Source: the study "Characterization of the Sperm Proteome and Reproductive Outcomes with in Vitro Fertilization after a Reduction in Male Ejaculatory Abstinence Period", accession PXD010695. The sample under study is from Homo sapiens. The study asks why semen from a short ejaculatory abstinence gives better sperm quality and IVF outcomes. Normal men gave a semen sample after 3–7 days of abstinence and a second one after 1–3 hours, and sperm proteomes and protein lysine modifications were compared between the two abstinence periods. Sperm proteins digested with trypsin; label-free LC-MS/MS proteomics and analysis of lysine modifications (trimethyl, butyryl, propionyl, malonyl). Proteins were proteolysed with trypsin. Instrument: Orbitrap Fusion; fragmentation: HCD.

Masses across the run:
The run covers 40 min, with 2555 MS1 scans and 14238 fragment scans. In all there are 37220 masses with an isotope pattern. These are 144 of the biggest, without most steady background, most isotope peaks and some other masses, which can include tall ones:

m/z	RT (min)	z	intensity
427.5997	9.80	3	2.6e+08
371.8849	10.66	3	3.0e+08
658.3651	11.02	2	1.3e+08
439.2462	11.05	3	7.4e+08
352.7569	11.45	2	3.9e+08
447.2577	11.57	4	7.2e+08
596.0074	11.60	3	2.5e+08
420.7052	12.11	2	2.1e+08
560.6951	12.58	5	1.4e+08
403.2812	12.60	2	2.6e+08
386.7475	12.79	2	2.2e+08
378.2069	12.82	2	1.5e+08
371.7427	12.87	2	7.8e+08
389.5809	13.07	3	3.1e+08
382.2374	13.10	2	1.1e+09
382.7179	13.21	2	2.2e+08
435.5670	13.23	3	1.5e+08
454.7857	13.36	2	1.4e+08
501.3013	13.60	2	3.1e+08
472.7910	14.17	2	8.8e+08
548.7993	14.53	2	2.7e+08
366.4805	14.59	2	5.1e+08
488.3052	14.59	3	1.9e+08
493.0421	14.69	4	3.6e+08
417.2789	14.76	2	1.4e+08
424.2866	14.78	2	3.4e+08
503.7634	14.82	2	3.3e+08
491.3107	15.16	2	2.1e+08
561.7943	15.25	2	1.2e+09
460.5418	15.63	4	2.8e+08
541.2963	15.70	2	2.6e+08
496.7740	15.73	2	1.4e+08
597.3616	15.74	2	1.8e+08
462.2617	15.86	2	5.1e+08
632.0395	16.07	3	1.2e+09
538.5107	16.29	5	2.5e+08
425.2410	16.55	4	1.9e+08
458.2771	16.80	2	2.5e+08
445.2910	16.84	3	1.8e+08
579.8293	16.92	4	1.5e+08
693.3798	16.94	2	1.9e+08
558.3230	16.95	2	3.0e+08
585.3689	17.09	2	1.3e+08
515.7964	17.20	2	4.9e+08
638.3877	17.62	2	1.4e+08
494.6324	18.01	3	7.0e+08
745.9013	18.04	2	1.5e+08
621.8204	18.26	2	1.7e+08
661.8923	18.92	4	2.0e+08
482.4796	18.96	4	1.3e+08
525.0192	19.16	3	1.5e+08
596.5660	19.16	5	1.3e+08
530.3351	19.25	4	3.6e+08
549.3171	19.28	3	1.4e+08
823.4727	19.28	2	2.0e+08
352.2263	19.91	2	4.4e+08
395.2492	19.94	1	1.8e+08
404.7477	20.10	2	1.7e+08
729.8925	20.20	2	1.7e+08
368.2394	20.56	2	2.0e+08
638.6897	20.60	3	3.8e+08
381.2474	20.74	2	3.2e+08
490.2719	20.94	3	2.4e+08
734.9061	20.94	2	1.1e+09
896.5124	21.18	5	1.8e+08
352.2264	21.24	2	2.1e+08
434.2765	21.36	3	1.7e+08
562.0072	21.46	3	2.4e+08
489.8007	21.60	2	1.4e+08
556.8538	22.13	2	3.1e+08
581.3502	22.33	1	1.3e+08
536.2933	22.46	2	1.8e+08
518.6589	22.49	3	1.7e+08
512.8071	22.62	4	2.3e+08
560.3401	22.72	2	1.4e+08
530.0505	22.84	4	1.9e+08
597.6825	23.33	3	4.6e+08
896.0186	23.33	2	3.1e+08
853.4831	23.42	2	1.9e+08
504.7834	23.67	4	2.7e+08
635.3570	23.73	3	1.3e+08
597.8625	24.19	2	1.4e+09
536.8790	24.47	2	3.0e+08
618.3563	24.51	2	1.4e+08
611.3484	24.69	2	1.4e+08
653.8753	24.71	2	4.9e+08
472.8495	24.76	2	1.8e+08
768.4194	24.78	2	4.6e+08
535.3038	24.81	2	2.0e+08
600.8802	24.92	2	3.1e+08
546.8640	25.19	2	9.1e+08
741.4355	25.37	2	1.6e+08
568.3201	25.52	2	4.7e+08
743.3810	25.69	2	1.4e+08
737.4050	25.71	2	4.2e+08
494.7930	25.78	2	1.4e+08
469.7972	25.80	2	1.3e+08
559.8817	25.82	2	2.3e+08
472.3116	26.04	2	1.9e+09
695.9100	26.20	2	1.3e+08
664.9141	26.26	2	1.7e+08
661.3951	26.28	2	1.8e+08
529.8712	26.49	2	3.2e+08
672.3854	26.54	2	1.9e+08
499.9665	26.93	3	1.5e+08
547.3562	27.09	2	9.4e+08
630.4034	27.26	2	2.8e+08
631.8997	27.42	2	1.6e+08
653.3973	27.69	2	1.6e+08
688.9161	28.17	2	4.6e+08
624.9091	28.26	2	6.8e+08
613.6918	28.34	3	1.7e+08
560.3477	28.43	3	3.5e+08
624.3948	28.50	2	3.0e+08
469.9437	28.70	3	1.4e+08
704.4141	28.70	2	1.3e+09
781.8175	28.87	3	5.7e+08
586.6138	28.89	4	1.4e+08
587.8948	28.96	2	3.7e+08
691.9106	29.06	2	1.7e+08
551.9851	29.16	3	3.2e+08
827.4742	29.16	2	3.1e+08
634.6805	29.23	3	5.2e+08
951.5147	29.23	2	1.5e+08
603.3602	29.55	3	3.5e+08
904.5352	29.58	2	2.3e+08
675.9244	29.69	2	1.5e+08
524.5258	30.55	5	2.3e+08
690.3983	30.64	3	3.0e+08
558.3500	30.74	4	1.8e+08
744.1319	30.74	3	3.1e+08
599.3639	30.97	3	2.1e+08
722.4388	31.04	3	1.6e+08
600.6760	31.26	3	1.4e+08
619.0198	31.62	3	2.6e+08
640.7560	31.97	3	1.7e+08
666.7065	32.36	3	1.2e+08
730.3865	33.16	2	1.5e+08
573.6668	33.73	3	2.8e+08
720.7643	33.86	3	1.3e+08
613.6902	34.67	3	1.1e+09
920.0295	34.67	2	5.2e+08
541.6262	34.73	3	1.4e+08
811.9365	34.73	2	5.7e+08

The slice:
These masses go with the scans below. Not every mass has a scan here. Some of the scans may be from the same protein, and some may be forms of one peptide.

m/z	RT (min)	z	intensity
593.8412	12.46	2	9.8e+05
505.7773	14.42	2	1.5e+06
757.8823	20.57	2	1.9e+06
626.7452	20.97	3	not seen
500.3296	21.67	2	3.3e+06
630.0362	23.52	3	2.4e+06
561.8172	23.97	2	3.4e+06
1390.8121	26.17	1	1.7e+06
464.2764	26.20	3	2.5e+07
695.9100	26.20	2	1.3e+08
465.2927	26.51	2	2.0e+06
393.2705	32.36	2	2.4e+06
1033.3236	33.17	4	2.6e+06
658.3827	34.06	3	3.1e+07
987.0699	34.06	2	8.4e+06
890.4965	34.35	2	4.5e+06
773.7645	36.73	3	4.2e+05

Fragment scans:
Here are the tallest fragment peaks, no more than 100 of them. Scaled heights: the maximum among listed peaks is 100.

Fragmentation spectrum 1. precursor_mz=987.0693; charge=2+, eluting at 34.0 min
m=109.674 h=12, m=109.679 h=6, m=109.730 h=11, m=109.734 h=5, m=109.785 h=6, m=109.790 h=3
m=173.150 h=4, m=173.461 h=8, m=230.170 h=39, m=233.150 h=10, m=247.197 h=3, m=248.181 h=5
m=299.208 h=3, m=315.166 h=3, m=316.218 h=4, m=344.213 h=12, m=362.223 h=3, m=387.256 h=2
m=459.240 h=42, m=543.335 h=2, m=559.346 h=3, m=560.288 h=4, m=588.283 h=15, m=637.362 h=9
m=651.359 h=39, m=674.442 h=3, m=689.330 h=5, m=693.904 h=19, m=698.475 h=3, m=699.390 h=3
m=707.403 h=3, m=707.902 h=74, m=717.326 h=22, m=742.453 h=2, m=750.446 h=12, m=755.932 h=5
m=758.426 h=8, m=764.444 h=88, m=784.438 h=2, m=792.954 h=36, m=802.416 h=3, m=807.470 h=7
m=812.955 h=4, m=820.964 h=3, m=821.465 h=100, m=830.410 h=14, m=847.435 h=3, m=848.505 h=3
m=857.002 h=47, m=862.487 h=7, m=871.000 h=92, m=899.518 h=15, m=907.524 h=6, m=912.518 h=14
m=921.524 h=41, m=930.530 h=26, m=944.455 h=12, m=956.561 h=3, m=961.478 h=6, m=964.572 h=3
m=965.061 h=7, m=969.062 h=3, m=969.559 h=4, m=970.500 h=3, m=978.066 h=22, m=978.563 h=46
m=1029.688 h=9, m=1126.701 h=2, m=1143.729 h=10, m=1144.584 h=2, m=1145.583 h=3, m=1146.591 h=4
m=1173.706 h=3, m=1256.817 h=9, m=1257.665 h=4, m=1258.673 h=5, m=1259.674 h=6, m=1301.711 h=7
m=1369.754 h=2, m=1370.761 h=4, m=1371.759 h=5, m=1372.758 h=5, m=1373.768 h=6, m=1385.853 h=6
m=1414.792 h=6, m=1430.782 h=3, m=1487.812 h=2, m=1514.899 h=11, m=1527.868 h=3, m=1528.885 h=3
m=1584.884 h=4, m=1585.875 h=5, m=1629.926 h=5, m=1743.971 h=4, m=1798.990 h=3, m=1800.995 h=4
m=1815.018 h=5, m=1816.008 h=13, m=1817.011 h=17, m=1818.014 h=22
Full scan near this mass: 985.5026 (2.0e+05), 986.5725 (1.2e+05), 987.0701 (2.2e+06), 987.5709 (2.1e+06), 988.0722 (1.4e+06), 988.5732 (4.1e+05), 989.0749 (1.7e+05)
Peak assignments:
230.170 whole tag
233.150 y2
315.166 int. GGVT
316.218 a1
344.213 b1
459.240 b2
559.346 y6
560.288 a3
588.283 b3
651.359 b7^2
689.330 a4
698.475 int. LNK(tmt)L
699.390 b8-NH3^2
707.902 b8^2
717.326 b4
755.932 b9-NH3^2
764.444 b9^2
784.438 b10-NH3^2
792.954 b10^2
802.416 a5
812.955 b11-NH3^2
821.465 b11^2
830.410 b5
862.487 b12-NH3^2
871.000 b12^2
912.518 b13-H2O^2
921.524 b13^2
944.455 b6
978.066 parent-H2O^2
978.563 parent-NH3^2
1029.688 y8
1126.701 y9-NH3
1143.729 y9
1256.817 y10
1301.711 b7
1385.853 y11
1414.792 b8
1514.899 y12
1527.868 b9
1629.926 y13
Candidate peptides:
- (tmt)-NDEELNK(tmt)LLGGVTI (prob. 99%)

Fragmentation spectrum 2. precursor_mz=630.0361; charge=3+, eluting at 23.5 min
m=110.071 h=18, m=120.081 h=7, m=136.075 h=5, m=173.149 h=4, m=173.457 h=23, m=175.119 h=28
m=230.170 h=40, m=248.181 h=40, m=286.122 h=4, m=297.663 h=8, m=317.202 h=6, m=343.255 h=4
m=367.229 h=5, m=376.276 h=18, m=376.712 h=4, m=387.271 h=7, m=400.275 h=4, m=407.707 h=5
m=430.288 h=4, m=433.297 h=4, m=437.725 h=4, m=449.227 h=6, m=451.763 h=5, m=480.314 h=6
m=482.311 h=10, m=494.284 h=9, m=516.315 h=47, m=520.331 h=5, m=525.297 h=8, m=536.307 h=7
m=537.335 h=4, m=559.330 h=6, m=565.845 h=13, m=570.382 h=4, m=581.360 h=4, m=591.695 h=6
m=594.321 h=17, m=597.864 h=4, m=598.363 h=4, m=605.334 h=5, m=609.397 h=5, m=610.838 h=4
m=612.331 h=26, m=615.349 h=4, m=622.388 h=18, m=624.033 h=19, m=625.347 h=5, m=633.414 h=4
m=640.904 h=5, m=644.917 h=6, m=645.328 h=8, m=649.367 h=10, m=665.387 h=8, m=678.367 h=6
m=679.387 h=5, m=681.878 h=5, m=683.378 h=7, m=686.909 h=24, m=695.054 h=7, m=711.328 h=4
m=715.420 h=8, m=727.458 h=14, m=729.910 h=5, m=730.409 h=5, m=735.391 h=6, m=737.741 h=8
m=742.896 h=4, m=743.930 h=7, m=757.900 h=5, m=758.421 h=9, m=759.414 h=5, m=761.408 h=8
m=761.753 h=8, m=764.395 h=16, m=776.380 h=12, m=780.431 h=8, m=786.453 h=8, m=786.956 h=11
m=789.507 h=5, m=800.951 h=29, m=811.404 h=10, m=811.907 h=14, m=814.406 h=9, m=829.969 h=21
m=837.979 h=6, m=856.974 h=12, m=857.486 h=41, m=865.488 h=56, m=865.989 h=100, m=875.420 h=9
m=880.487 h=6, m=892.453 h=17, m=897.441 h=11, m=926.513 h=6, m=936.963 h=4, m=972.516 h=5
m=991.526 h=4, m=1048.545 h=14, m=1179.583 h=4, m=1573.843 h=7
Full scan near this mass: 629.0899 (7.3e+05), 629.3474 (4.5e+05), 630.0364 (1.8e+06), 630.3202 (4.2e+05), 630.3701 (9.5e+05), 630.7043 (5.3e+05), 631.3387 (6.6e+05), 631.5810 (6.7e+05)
Peak assignments:
175.119 y1
230.170 whole tag
317.202 b1
430.288 b2
516.315 b5^2
559.330 b3
565.845 b6^2
622.388 b7^2
624.033 parent-H2O^3
645.328 y6
665.387 y10^2
686.909 b8^2
715.420 b9^2
729.910 y11^2
730.409 y11^2+i
743.930 b10^2
758.421 y7
786.453 y12^2
786.956 y12^2+i
800.951 b11^2
857.486 y8
972.516 y9
Candidate peptides:
- (tmt)-SLEK(tmt)DVLEGGNLR (prob. 99%)

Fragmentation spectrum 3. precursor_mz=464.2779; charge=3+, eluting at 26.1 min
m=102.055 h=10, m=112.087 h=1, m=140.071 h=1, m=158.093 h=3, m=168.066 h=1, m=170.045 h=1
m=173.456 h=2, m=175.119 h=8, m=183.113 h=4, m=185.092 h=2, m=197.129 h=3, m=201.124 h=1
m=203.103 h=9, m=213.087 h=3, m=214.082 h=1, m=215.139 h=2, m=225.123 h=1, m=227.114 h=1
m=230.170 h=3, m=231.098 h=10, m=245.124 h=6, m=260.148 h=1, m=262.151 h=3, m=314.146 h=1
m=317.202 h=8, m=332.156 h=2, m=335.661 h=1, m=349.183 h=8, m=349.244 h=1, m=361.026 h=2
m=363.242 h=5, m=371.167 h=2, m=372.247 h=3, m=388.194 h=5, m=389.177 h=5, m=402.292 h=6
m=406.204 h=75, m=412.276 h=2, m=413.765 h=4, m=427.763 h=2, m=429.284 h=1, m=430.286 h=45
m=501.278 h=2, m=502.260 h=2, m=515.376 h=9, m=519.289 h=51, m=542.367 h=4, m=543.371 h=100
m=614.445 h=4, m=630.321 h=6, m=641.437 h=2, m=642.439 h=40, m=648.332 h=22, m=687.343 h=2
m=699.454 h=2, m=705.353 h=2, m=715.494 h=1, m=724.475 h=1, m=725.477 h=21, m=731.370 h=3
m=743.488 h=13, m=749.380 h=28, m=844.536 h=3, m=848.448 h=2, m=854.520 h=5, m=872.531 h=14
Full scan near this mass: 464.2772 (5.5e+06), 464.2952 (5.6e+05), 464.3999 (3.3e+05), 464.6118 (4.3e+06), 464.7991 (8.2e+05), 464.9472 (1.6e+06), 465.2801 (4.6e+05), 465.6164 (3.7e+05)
Peak assignments:
102.055 imm E
112.087 imm R-NH3
158.093 y1-NH3
175.119 y1
183.113 int. VT-H2O
201.124 int. VT
203.103 int. TE-CO
213.087 int. TE-H2O
230.170 whole tag
231.098 int. TE
245.124 y2-NH3
260.148 y5^2
262.151 y2
317.202 b1
332.156 y3-NH3
349.183 y3
388.194 y4-H2O
389.177 y4-NH3
402.292 a2
406.204 y4
412.276 b2-H2O
430.286 b2
501.278 y5-H2O
502.260 y5-NH3
515.376 a3
519.289 y5
543.371 b3
614.445 a4
630.321 y6-H2O
642.439 b4
648.332 y6
715.494 a5
725.477 b5-H2O
731.370 y7-H2O
743.488 b5
749.380 y7
844.536 a6
848.448 y8
854.520 b6-H2O
872.531 b6
Candidate peptides:
- (tmt)-SLLVTELGSSR (prob. 90%)

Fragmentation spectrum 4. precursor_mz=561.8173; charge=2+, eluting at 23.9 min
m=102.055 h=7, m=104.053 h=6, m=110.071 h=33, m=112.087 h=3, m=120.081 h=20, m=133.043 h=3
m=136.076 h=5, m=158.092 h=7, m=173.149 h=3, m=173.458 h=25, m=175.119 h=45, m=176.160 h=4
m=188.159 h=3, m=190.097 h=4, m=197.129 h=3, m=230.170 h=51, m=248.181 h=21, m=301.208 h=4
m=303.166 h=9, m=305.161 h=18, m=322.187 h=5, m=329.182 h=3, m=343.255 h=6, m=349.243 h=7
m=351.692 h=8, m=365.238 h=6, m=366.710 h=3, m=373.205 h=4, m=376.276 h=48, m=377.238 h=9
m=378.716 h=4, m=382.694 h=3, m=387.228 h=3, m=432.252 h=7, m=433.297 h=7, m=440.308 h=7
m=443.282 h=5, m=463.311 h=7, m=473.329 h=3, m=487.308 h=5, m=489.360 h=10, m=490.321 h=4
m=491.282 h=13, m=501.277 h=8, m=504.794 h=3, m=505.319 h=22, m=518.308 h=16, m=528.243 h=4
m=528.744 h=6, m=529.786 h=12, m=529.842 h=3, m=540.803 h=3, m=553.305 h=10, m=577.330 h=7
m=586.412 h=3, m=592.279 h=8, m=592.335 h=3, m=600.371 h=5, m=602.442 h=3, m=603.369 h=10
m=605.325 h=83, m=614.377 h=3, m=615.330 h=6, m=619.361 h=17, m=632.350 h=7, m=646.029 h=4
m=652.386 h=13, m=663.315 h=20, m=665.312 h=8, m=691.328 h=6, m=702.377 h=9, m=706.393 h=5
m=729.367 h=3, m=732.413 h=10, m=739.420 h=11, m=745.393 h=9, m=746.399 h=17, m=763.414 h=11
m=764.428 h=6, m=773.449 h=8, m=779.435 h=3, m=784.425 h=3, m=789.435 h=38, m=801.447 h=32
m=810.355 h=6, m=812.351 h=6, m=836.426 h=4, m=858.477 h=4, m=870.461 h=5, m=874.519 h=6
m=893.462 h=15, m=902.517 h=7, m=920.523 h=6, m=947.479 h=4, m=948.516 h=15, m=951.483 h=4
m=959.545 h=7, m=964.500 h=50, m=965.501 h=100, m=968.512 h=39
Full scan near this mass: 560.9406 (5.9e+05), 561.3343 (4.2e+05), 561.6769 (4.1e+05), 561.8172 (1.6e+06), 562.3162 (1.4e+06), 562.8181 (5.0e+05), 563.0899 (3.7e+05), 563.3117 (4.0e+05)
Peak assignments:
112.087 imm R-NH3
120.081 imm F
158.092 y1-NH3
175.119 y1
230.170 whole tag
305.161 y2-NH3
322.187 y2
349.243 a1
377.238 b1
491.282 b2
501.277 y4-NH3
518.308 y4
553.305 parent-NH3^2
577.330 a3
605.325 b3
615.330 y5-NH3
632.350 y5
702.377 b4
729.367 y6-NH3
746.399 y6
773.449 a5
784.425 b5-NH3
801.447 b5
920.523 a6
948.516 b6
Candidate peptides:
- (tmt)-FNNPVFR (prob. 99%)

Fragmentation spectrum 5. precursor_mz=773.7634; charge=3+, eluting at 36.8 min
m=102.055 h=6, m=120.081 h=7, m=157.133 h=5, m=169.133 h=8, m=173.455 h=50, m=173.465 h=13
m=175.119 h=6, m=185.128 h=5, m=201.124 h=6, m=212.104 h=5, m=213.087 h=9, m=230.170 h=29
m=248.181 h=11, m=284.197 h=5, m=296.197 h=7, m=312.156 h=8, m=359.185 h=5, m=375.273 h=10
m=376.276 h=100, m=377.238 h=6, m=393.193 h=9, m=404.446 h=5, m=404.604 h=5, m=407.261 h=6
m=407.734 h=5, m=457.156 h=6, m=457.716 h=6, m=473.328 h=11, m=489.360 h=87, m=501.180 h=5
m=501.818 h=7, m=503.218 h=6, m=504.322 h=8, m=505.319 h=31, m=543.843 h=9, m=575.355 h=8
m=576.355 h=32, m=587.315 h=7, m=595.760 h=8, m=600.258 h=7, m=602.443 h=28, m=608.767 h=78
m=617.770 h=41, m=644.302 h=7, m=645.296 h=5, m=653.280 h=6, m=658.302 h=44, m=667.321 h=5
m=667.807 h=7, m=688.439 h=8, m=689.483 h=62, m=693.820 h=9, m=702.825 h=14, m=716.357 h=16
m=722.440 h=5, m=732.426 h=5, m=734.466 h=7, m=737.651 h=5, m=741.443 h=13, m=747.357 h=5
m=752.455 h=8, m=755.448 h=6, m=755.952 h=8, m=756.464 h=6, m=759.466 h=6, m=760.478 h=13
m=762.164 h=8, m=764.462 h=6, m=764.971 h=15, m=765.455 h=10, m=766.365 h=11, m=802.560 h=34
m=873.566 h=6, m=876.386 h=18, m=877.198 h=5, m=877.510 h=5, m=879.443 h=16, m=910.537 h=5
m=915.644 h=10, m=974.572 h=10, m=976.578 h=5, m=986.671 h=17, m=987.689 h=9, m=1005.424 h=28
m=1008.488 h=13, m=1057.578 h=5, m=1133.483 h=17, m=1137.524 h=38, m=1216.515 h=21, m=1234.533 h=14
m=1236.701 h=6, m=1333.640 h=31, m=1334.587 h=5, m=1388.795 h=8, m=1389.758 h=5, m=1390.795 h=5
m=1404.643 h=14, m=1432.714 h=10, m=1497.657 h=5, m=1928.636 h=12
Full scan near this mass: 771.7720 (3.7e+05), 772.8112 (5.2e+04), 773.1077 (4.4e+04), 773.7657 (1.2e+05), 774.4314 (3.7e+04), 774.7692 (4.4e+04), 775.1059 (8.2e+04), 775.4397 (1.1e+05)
Peak assignments:
102.055 imm E
230.170 whole tag
284.197 int. VAL
376.276 y1
489.360 y2
587.315 b3
602.443 y3
689.483 y4
716.357 b4
802.560 y5
876.386 b5
915.644 y6
986.671 y7
1005.424 b6
1133.483 b7
1216.515 b8-H2O
1234.533 b8
1404.643 b10
Candidate peptides:
- (tmt)-GWNEC(cam)EQTVALLSLLK(tmt) (prob. 99%)

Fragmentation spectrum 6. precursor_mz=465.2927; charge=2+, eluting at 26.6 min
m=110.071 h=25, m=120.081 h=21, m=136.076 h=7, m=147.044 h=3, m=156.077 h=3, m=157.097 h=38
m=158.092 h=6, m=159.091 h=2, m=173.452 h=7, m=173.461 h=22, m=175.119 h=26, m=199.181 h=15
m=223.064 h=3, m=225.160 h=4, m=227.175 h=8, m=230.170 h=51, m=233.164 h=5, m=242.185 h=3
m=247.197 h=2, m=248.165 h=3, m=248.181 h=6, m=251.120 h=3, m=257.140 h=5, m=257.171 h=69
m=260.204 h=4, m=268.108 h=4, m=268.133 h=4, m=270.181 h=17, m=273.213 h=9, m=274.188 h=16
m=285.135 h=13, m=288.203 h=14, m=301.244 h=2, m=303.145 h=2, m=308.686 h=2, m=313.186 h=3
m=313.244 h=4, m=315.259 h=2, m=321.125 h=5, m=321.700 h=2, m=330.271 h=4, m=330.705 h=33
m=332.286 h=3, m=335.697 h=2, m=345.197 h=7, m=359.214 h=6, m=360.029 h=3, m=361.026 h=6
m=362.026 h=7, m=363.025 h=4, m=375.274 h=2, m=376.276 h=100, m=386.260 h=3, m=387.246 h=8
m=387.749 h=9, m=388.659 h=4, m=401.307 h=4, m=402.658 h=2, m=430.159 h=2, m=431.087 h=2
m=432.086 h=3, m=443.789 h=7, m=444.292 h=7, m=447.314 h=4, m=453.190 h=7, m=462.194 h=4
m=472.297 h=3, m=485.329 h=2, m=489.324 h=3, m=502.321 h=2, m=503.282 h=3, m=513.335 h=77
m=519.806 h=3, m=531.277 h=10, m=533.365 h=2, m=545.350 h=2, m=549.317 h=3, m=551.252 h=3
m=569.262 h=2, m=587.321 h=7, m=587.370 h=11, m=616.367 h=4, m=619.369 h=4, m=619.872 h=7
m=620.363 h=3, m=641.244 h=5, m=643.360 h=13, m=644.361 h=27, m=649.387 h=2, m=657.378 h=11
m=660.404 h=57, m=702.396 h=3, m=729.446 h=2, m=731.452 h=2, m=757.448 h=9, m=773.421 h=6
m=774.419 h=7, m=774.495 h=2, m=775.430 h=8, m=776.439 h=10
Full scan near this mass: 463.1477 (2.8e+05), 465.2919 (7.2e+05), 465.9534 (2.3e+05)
Peak assignments: no ion series assigned
Candidate peptides: unknown

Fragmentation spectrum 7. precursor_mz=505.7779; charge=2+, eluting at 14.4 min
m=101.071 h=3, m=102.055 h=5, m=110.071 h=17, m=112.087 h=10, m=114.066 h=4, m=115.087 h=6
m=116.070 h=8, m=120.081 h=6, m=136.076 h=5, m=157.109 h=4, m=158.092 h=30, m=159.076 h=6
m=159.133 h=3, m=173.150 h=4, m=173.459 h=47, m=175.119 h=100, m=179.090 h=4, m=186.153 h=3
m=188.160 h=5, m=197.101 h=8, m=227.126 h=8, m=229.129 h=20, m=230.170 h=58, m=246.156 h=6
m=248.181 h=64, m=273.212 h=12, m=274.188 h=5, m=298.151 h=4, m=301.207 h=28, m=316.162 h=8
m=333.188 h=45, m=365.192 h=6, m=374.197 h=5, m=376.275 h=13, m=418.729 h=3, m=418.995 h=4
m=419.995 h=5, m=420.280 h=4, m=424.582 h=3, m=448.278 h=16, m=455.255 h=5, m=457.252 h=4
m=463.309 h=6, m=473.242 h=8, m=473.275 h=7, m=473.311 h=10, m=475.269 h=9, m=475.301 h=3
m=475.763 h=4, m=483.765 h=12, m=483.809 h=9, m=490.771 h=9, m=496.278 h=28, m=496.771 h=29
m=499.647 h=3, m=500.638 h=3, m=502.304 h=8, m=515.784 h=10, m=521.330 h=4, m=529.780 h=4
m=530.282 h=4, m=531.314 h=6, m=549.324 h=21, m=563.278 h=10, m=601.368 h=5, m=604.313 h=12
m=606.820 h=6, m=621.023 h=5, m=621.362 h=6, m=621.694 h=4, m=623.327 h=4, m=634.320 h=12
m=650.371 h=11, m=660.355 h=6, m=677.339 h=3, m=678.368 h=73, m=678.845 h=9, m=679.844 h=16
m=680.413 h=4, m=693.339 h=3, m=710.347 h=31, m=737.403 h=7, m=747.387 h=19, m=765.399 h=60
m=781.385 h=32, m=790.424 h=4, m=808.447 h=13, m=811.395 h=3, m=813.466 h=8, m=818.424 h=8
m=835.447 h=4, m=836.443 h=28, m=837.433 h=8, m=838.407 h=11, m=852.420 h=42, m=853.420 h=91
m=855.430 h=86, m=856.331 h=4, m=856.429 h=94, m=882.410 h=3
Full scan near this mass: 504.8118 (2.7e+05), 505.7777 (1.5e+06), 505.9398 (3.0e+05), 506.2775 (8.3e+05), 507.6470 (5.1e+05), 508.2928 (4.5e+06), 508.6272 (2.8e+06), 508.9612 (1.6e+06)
Peak assignments:
102.055 imm E
112.087 imm R-NH3
120.081 imm F
157.109 y1-H2O
158.092 y1-NH3
175.119 y1
229.129 y2-NH3
230.170 whole tag
246.156 y2
273.212 a1
301.207 b1
316.162 y3-NH3
333.188 y3
420.280 a2
448.278 b2
496.771 parent-H2O^2
521.330 a3
531.314 b3-H2O
549.324 b3
563.278 y5
650.371 a4
660.355 b4-H2O
678.368 b4
710.347 y6
737.403 a5
747.387 b5-H2O
765.399 b5
818.424 b6-H2O
836.443 b6
Candidate peptides:
- (tmt)-AFTESAR (prob. 99%)

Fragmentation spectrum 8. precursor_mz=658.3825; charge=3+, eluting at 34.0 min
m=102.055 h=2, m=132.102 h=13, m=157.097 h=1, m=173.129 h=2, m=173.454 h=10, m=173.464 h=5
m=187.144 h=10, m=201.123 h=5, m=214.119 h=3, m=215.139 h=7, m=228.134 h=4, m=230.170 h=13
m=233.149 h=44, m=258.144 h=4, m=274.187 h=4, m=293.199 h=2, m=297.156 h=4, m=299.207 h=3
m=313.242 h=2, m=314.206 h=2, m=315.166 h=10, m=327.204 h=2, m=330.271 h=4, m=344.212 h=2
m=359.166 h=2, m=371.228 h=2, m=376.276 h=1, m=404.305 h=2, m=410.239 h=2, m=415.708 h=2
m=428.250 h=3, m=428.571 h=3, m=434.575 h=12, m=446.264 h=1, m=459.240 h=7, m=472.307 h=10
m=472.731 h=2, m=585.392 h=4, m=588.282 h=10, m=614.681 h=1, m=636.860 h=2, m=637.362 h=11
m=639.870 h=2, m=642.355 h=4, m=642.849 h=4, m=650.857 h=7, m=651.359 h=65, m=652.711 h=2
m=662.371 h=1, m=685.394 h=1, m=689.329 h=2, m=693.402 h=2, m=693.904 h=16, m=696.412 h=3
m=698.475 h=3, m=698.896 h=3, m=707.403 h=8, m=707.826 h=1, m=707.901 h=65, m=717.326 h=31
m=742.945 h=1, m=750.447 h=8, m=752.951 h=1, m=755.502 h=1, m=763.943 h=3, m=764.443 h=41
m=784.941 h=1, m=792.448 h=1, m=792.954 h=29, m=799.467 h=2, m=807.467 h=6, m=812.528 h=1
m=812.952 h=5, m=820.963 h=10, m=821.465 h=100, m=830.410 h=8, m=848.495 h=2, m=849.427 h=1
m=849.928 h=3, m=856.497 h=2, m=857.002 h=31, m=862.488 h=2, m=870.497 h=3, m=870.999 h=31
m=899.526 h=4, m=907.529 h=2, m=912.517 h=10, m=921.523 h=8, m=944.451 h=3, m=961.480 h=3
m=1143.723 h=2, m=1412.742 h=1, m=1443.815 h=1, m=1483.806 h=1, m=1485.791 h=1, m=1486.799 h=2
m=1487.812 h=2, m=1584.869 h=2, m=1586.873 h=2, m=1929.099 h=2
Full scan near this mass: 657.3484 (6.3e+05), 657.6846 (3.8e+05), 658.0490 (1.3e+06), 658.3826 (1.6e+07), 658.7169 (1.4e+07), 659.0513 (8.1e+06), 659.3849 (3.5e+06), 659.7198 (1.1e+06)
Same neutral mass as scan 1, in a different charge state and at about the same time. The peaks in common include that scan's b8^2, b9^2, b10^2, b11^2, b12^2, b13^2, y2 and y9.
Peak assignments:
102.055 imm E
132.102 y1
157.097 int. GV
173.129 int. VT-CO
201.123 int. VT
214.119 int. GGV
215.139 y2-H2O
228.134 int. LN
230.170 whole tag
233.149 y2
258.144 int. GVT
314.206 y3-H2O
315.166 int. GGVT
327.204 int. LGGV
344.212 b1
371.228 y4-H2O
428.250 y5-H2O
446.264 y5
459.240 b2
472.307 int. NK(tmt)
585.392 int. LNK(tmt)
588.282 b3
642.355 b7-H2O^2
642.849 b7-NH3^2
651.359 b7^2
652.711 parent-NH3^3
689.329 a4
698.475 int. LNK(tmt)L
698.896 b8-H2O^2
707.901 b8^2
717.326 b4
764.443 b9^2
792.954 b10^2
812.952 b11-NH3^2
821.465 b11^2
830.410 b5
862.488 b12-NH3^2
870.999 b12^2
912.517 b13-H2O^2
921.523 b13^2
944.451 b6
1143.723 y9
Candidate peptides:
- (tmt)-NDEELNK(tmt)LLGGVTI (prob. 99%)

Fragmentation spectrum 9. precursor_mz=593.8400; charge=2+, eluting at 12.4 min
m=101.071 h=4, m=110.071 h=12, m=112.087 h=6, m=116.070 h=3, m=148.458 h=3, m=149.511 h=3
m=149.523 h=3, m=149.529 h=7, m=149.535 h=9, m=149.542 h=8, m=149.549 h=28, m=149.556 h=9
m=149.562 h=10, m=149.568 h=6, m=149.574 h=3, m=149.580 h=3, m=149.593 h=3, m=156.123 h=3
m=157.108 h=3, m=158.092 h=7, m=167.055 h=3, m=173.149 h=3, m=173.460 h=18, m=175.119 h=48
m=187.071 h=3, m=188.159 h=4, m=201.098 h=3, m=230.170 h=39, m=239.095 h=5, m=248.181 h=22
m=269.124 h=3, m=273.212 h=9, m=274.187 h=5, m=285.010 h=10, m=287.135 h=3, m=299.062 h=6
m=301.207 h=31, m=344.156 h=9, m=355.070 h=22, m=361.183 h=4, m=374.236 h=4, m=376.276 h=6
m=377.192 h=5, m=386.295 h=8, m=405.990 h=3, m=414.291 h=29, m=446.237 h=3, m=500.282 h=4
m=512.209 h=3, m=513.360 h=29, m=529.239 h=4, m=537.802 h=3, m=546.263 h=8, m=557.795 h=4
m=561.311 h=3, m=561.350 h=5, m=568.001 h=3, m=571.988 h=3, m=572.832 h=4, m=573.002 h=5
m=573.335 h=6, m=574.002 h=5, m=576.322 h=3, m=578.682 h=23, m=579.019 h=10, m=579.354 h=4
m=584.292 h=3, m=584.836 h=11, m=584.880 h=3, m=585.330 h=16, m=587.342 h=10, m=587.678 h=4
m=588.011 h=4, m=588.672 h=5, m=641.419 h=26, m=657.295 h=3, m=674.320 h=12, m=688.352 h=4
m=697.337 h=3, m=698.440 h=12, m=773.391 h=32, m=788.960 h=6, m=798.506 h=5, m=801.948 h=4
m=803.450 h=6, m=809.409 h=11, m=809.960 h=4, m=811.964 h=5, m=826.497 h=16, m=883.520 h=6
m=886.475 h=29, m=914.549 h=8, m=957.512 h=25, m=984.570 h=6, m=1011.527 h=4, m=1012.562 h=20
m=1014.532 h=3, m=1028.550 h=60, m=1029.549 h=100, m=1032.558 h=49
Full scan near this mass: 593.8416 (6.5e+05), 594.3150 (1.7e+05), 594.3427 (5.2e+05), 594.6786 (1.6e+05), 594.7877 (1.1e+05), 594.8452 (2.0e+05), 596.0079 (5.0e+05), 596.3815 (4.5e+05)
Peak assignments:
101.071 imm Q
112.087 imm R-NH3
157.108 y1-H2O
158.092 y1-NH3
175.119 y1
230.170 whole tag
273.212 a1
287.135 y2-NH3
301.207 b1
344.156 y3-NH3
361.183 y3
386.295 a2
414.291 b2
513.360 b3
529.239 y5-NH3
546.263 y5
584.836 parent-H2O^2
585.330 parent-NH3^2
641.419 b4
657.295 y6-NH3
674.320 y6
698.440 b5
773.391 y7
798.506 a6
826.497 b6
883.520 b7
886.475 y8
984.570 a8
1012.562 b8
Candidate peptides:
- (tmt)-AIVQGQGER (prob. 99%)

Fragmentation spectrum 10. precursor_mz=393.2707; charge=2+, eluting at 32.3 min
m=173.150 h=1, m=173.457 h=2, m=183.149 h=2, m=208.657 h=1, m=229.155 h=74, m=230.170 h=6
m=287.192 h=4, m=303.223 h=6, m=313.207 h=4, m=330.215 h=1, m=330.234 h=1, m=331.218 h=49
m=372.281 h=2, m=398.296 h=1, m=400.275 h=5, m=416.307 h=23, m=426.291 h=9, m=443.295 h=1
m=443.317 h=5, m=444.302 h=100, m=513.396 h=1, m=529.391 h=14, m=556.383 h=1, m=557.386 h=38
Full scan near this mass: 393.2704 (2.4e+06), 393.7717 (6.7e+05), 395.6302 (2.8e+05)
Peak assignments: no ion series assigned
Candidate peptides: unknown

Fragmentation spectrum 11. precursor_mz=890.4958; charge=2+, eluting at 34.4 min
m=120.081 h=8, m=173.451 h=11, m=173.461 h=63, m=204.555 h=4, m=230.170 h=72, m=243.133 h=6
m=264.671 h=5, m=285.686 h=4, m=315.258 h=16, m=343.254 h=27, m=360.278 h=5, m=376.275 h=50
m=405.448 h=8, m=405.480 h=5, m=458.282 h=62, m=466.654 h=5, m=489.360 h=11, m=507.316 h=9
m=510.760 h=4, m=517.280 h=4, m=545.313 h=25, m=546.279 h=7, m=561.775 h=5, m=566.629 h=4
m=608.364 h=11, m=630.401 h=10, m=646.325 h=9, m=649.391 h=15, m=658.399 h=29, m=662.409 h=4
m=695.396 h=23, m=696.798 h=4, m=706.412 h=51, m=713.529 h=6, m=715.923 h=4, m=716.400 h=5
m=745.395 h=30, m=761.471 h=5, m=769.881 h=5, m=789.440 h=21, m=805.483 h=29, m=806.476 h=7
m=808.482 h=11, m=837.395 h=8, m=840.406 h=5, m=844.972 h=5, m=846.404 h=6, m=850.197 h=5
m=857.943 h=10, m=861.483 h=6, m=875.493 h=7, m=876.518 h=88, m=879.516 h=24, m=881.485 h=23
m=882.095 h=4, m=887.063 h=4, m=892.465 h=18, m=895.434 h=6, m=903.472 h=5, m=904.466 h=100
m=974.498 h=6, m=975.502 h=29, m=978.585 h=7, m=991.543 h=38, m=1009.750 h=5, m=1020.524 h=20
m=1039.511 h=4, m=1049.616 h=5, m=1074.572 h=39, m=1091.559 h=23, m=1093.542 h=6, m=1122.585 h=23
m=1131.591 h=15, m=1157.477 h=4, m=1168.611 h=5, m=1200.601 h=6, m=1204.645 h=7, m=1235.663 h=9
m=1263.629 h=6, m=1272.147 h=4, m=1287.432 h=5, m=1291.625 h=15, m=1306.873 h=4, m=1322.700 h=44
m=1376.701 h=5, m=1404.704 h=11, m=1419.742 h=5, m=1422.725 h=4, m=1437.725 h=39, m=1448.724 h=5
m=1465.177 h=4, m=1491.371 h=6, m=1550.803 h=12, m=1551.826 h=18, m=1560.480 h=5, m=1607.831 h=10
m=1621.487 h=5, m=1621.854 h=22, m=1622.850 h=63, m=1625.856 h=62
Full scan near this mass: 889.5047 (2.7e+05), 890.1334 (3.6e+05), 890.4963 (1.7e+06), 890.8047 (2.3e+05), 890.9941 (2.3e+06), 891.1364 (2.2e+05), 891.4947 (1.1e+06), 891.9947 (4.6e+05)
Peak assignments: no ion series assigned
Candidate peptides: unknown

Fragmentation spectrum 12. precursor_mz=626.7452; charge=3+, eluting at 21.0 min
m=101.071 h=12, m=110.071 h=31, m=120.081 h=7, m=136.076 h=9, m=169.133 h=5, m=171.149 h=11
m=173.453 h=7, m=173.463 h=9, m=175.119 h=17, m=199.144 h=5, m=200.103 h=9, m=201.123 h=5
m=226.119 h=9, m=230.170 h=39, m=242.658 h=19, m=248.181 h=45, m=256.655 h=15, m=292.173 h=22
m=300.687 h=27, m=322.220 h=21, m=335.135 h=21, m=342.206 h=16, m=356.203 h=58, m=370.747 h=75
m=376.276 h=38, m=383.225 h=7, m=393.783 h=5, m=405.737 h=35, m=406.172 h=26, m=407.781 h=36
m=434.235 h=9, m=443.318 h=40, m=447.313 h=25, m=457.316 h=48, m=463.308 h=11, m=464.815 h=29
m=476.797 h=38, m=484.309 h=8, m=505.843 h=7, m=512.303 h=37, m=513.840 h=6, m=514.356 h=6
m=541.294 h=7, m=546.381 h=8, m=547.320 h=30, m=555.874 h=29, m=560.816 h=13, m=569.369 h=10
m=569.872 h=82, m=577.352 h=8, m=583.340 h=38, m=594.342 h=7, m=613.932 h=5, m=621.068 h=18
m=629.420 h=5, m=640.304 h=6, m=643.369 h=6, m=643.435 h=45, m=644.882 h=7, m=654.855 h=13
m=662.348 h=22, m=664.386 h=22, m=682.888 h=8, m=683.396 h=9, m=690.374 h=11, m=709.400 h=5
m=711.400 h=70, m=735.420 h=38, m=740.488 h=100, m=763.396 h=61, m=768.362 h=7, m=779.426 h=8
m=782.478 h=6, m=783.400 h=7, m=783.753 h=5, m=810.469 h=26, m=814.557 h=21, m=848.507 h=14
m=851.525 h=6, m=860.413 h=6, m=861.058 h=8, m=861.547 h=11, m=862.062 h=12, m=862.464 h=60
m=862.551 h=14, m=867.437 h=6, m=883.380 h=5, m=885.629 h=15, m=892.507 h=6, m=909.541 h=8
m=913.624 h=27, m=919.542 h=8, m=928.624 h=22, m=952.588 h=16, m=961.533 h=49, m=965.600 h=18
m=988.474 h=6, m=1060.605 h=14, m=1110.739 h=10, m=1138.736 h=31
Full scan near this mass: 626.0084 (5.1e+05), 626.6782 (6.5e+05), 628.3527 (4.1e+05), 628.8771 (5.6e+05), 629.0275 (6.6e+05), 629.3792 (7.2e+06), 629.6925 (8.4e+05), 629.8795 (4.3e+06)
Peak assignments:
101.071 imm Q
230.170 whole tag
322.220 y4^2
370.747 y5^2
376.276 y1
407.781 b3^2
447.313 y2
457.316 b4^2
505.843 b5^2
546.381 y3
569.872 b6^2
621.068 parent-NH3^3
643.435 y4
740.488 y5
814.557 b3
851.525 y6-NH3
885.629 a4
913.624 b4
965.600 y7
1110.739 a6
1138.736 b6
Candidate peptides:
- (tmt)-K(tmt)LNVPQPPVAK(tmt) (prob. 99%)

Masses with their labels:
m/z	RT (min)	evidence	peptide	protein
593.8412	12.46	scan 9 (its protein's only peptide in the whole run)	(tmt)-AIVQGQGER	TSC2 (rests on one peptide)
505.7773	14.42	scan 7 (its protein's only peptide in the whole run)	(tmt)-AFTESAR	CFAP46 (rests on one peptide)
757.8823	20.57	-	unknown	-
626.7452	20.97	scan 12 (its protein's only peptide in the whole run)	(tmt)-K(tmt)LNVPQPPVAK(tmt)	CCDC200 (rests on one peptide)
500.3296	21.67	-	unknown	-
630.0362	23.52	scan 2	(tmt)-SLEK(tmt)DVLEGGNLR	SAMD4B
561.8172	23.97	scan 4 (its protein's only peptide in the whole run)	(tmt)-FNNPVFR	RNF31 (rests on one peptide)
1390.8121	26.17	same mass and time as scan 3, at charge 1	(tmt)-SLLVTELGSSR	IMPA1
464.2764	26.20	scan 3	(tmt)-SLLVTELGSSR	IMPA1
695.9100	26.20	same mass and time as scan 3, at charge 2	(tmt)-SLLVTELGSSR	IMPA1
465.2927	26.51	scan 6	unknown	-
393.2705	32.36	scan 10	unknown	-
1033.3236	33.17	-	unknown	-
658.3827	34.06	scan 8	(tmt)-NDEELNK(tmt)LLGGVTI	H2AC1 (or a close relative)
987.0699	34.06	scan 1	(tmt)-NDEELNK(tmt)LLGGVTI	H2AC1 (or a close relative)
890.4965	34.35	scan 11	unknown	-
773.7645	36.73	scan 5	(tmt)-GWNEC(cam)EQTVALLSLLK(tmt)	SAMD4B (or a close relative)

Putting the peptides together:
- Scans 2 and 5: 2 peptides of Protein Smaug homolog 2 (SAMD4B, Q5PRF9). These scans cover residues 16-31 and 365-377 of its 694 residues. 1 of the peptides could also come from a close relative.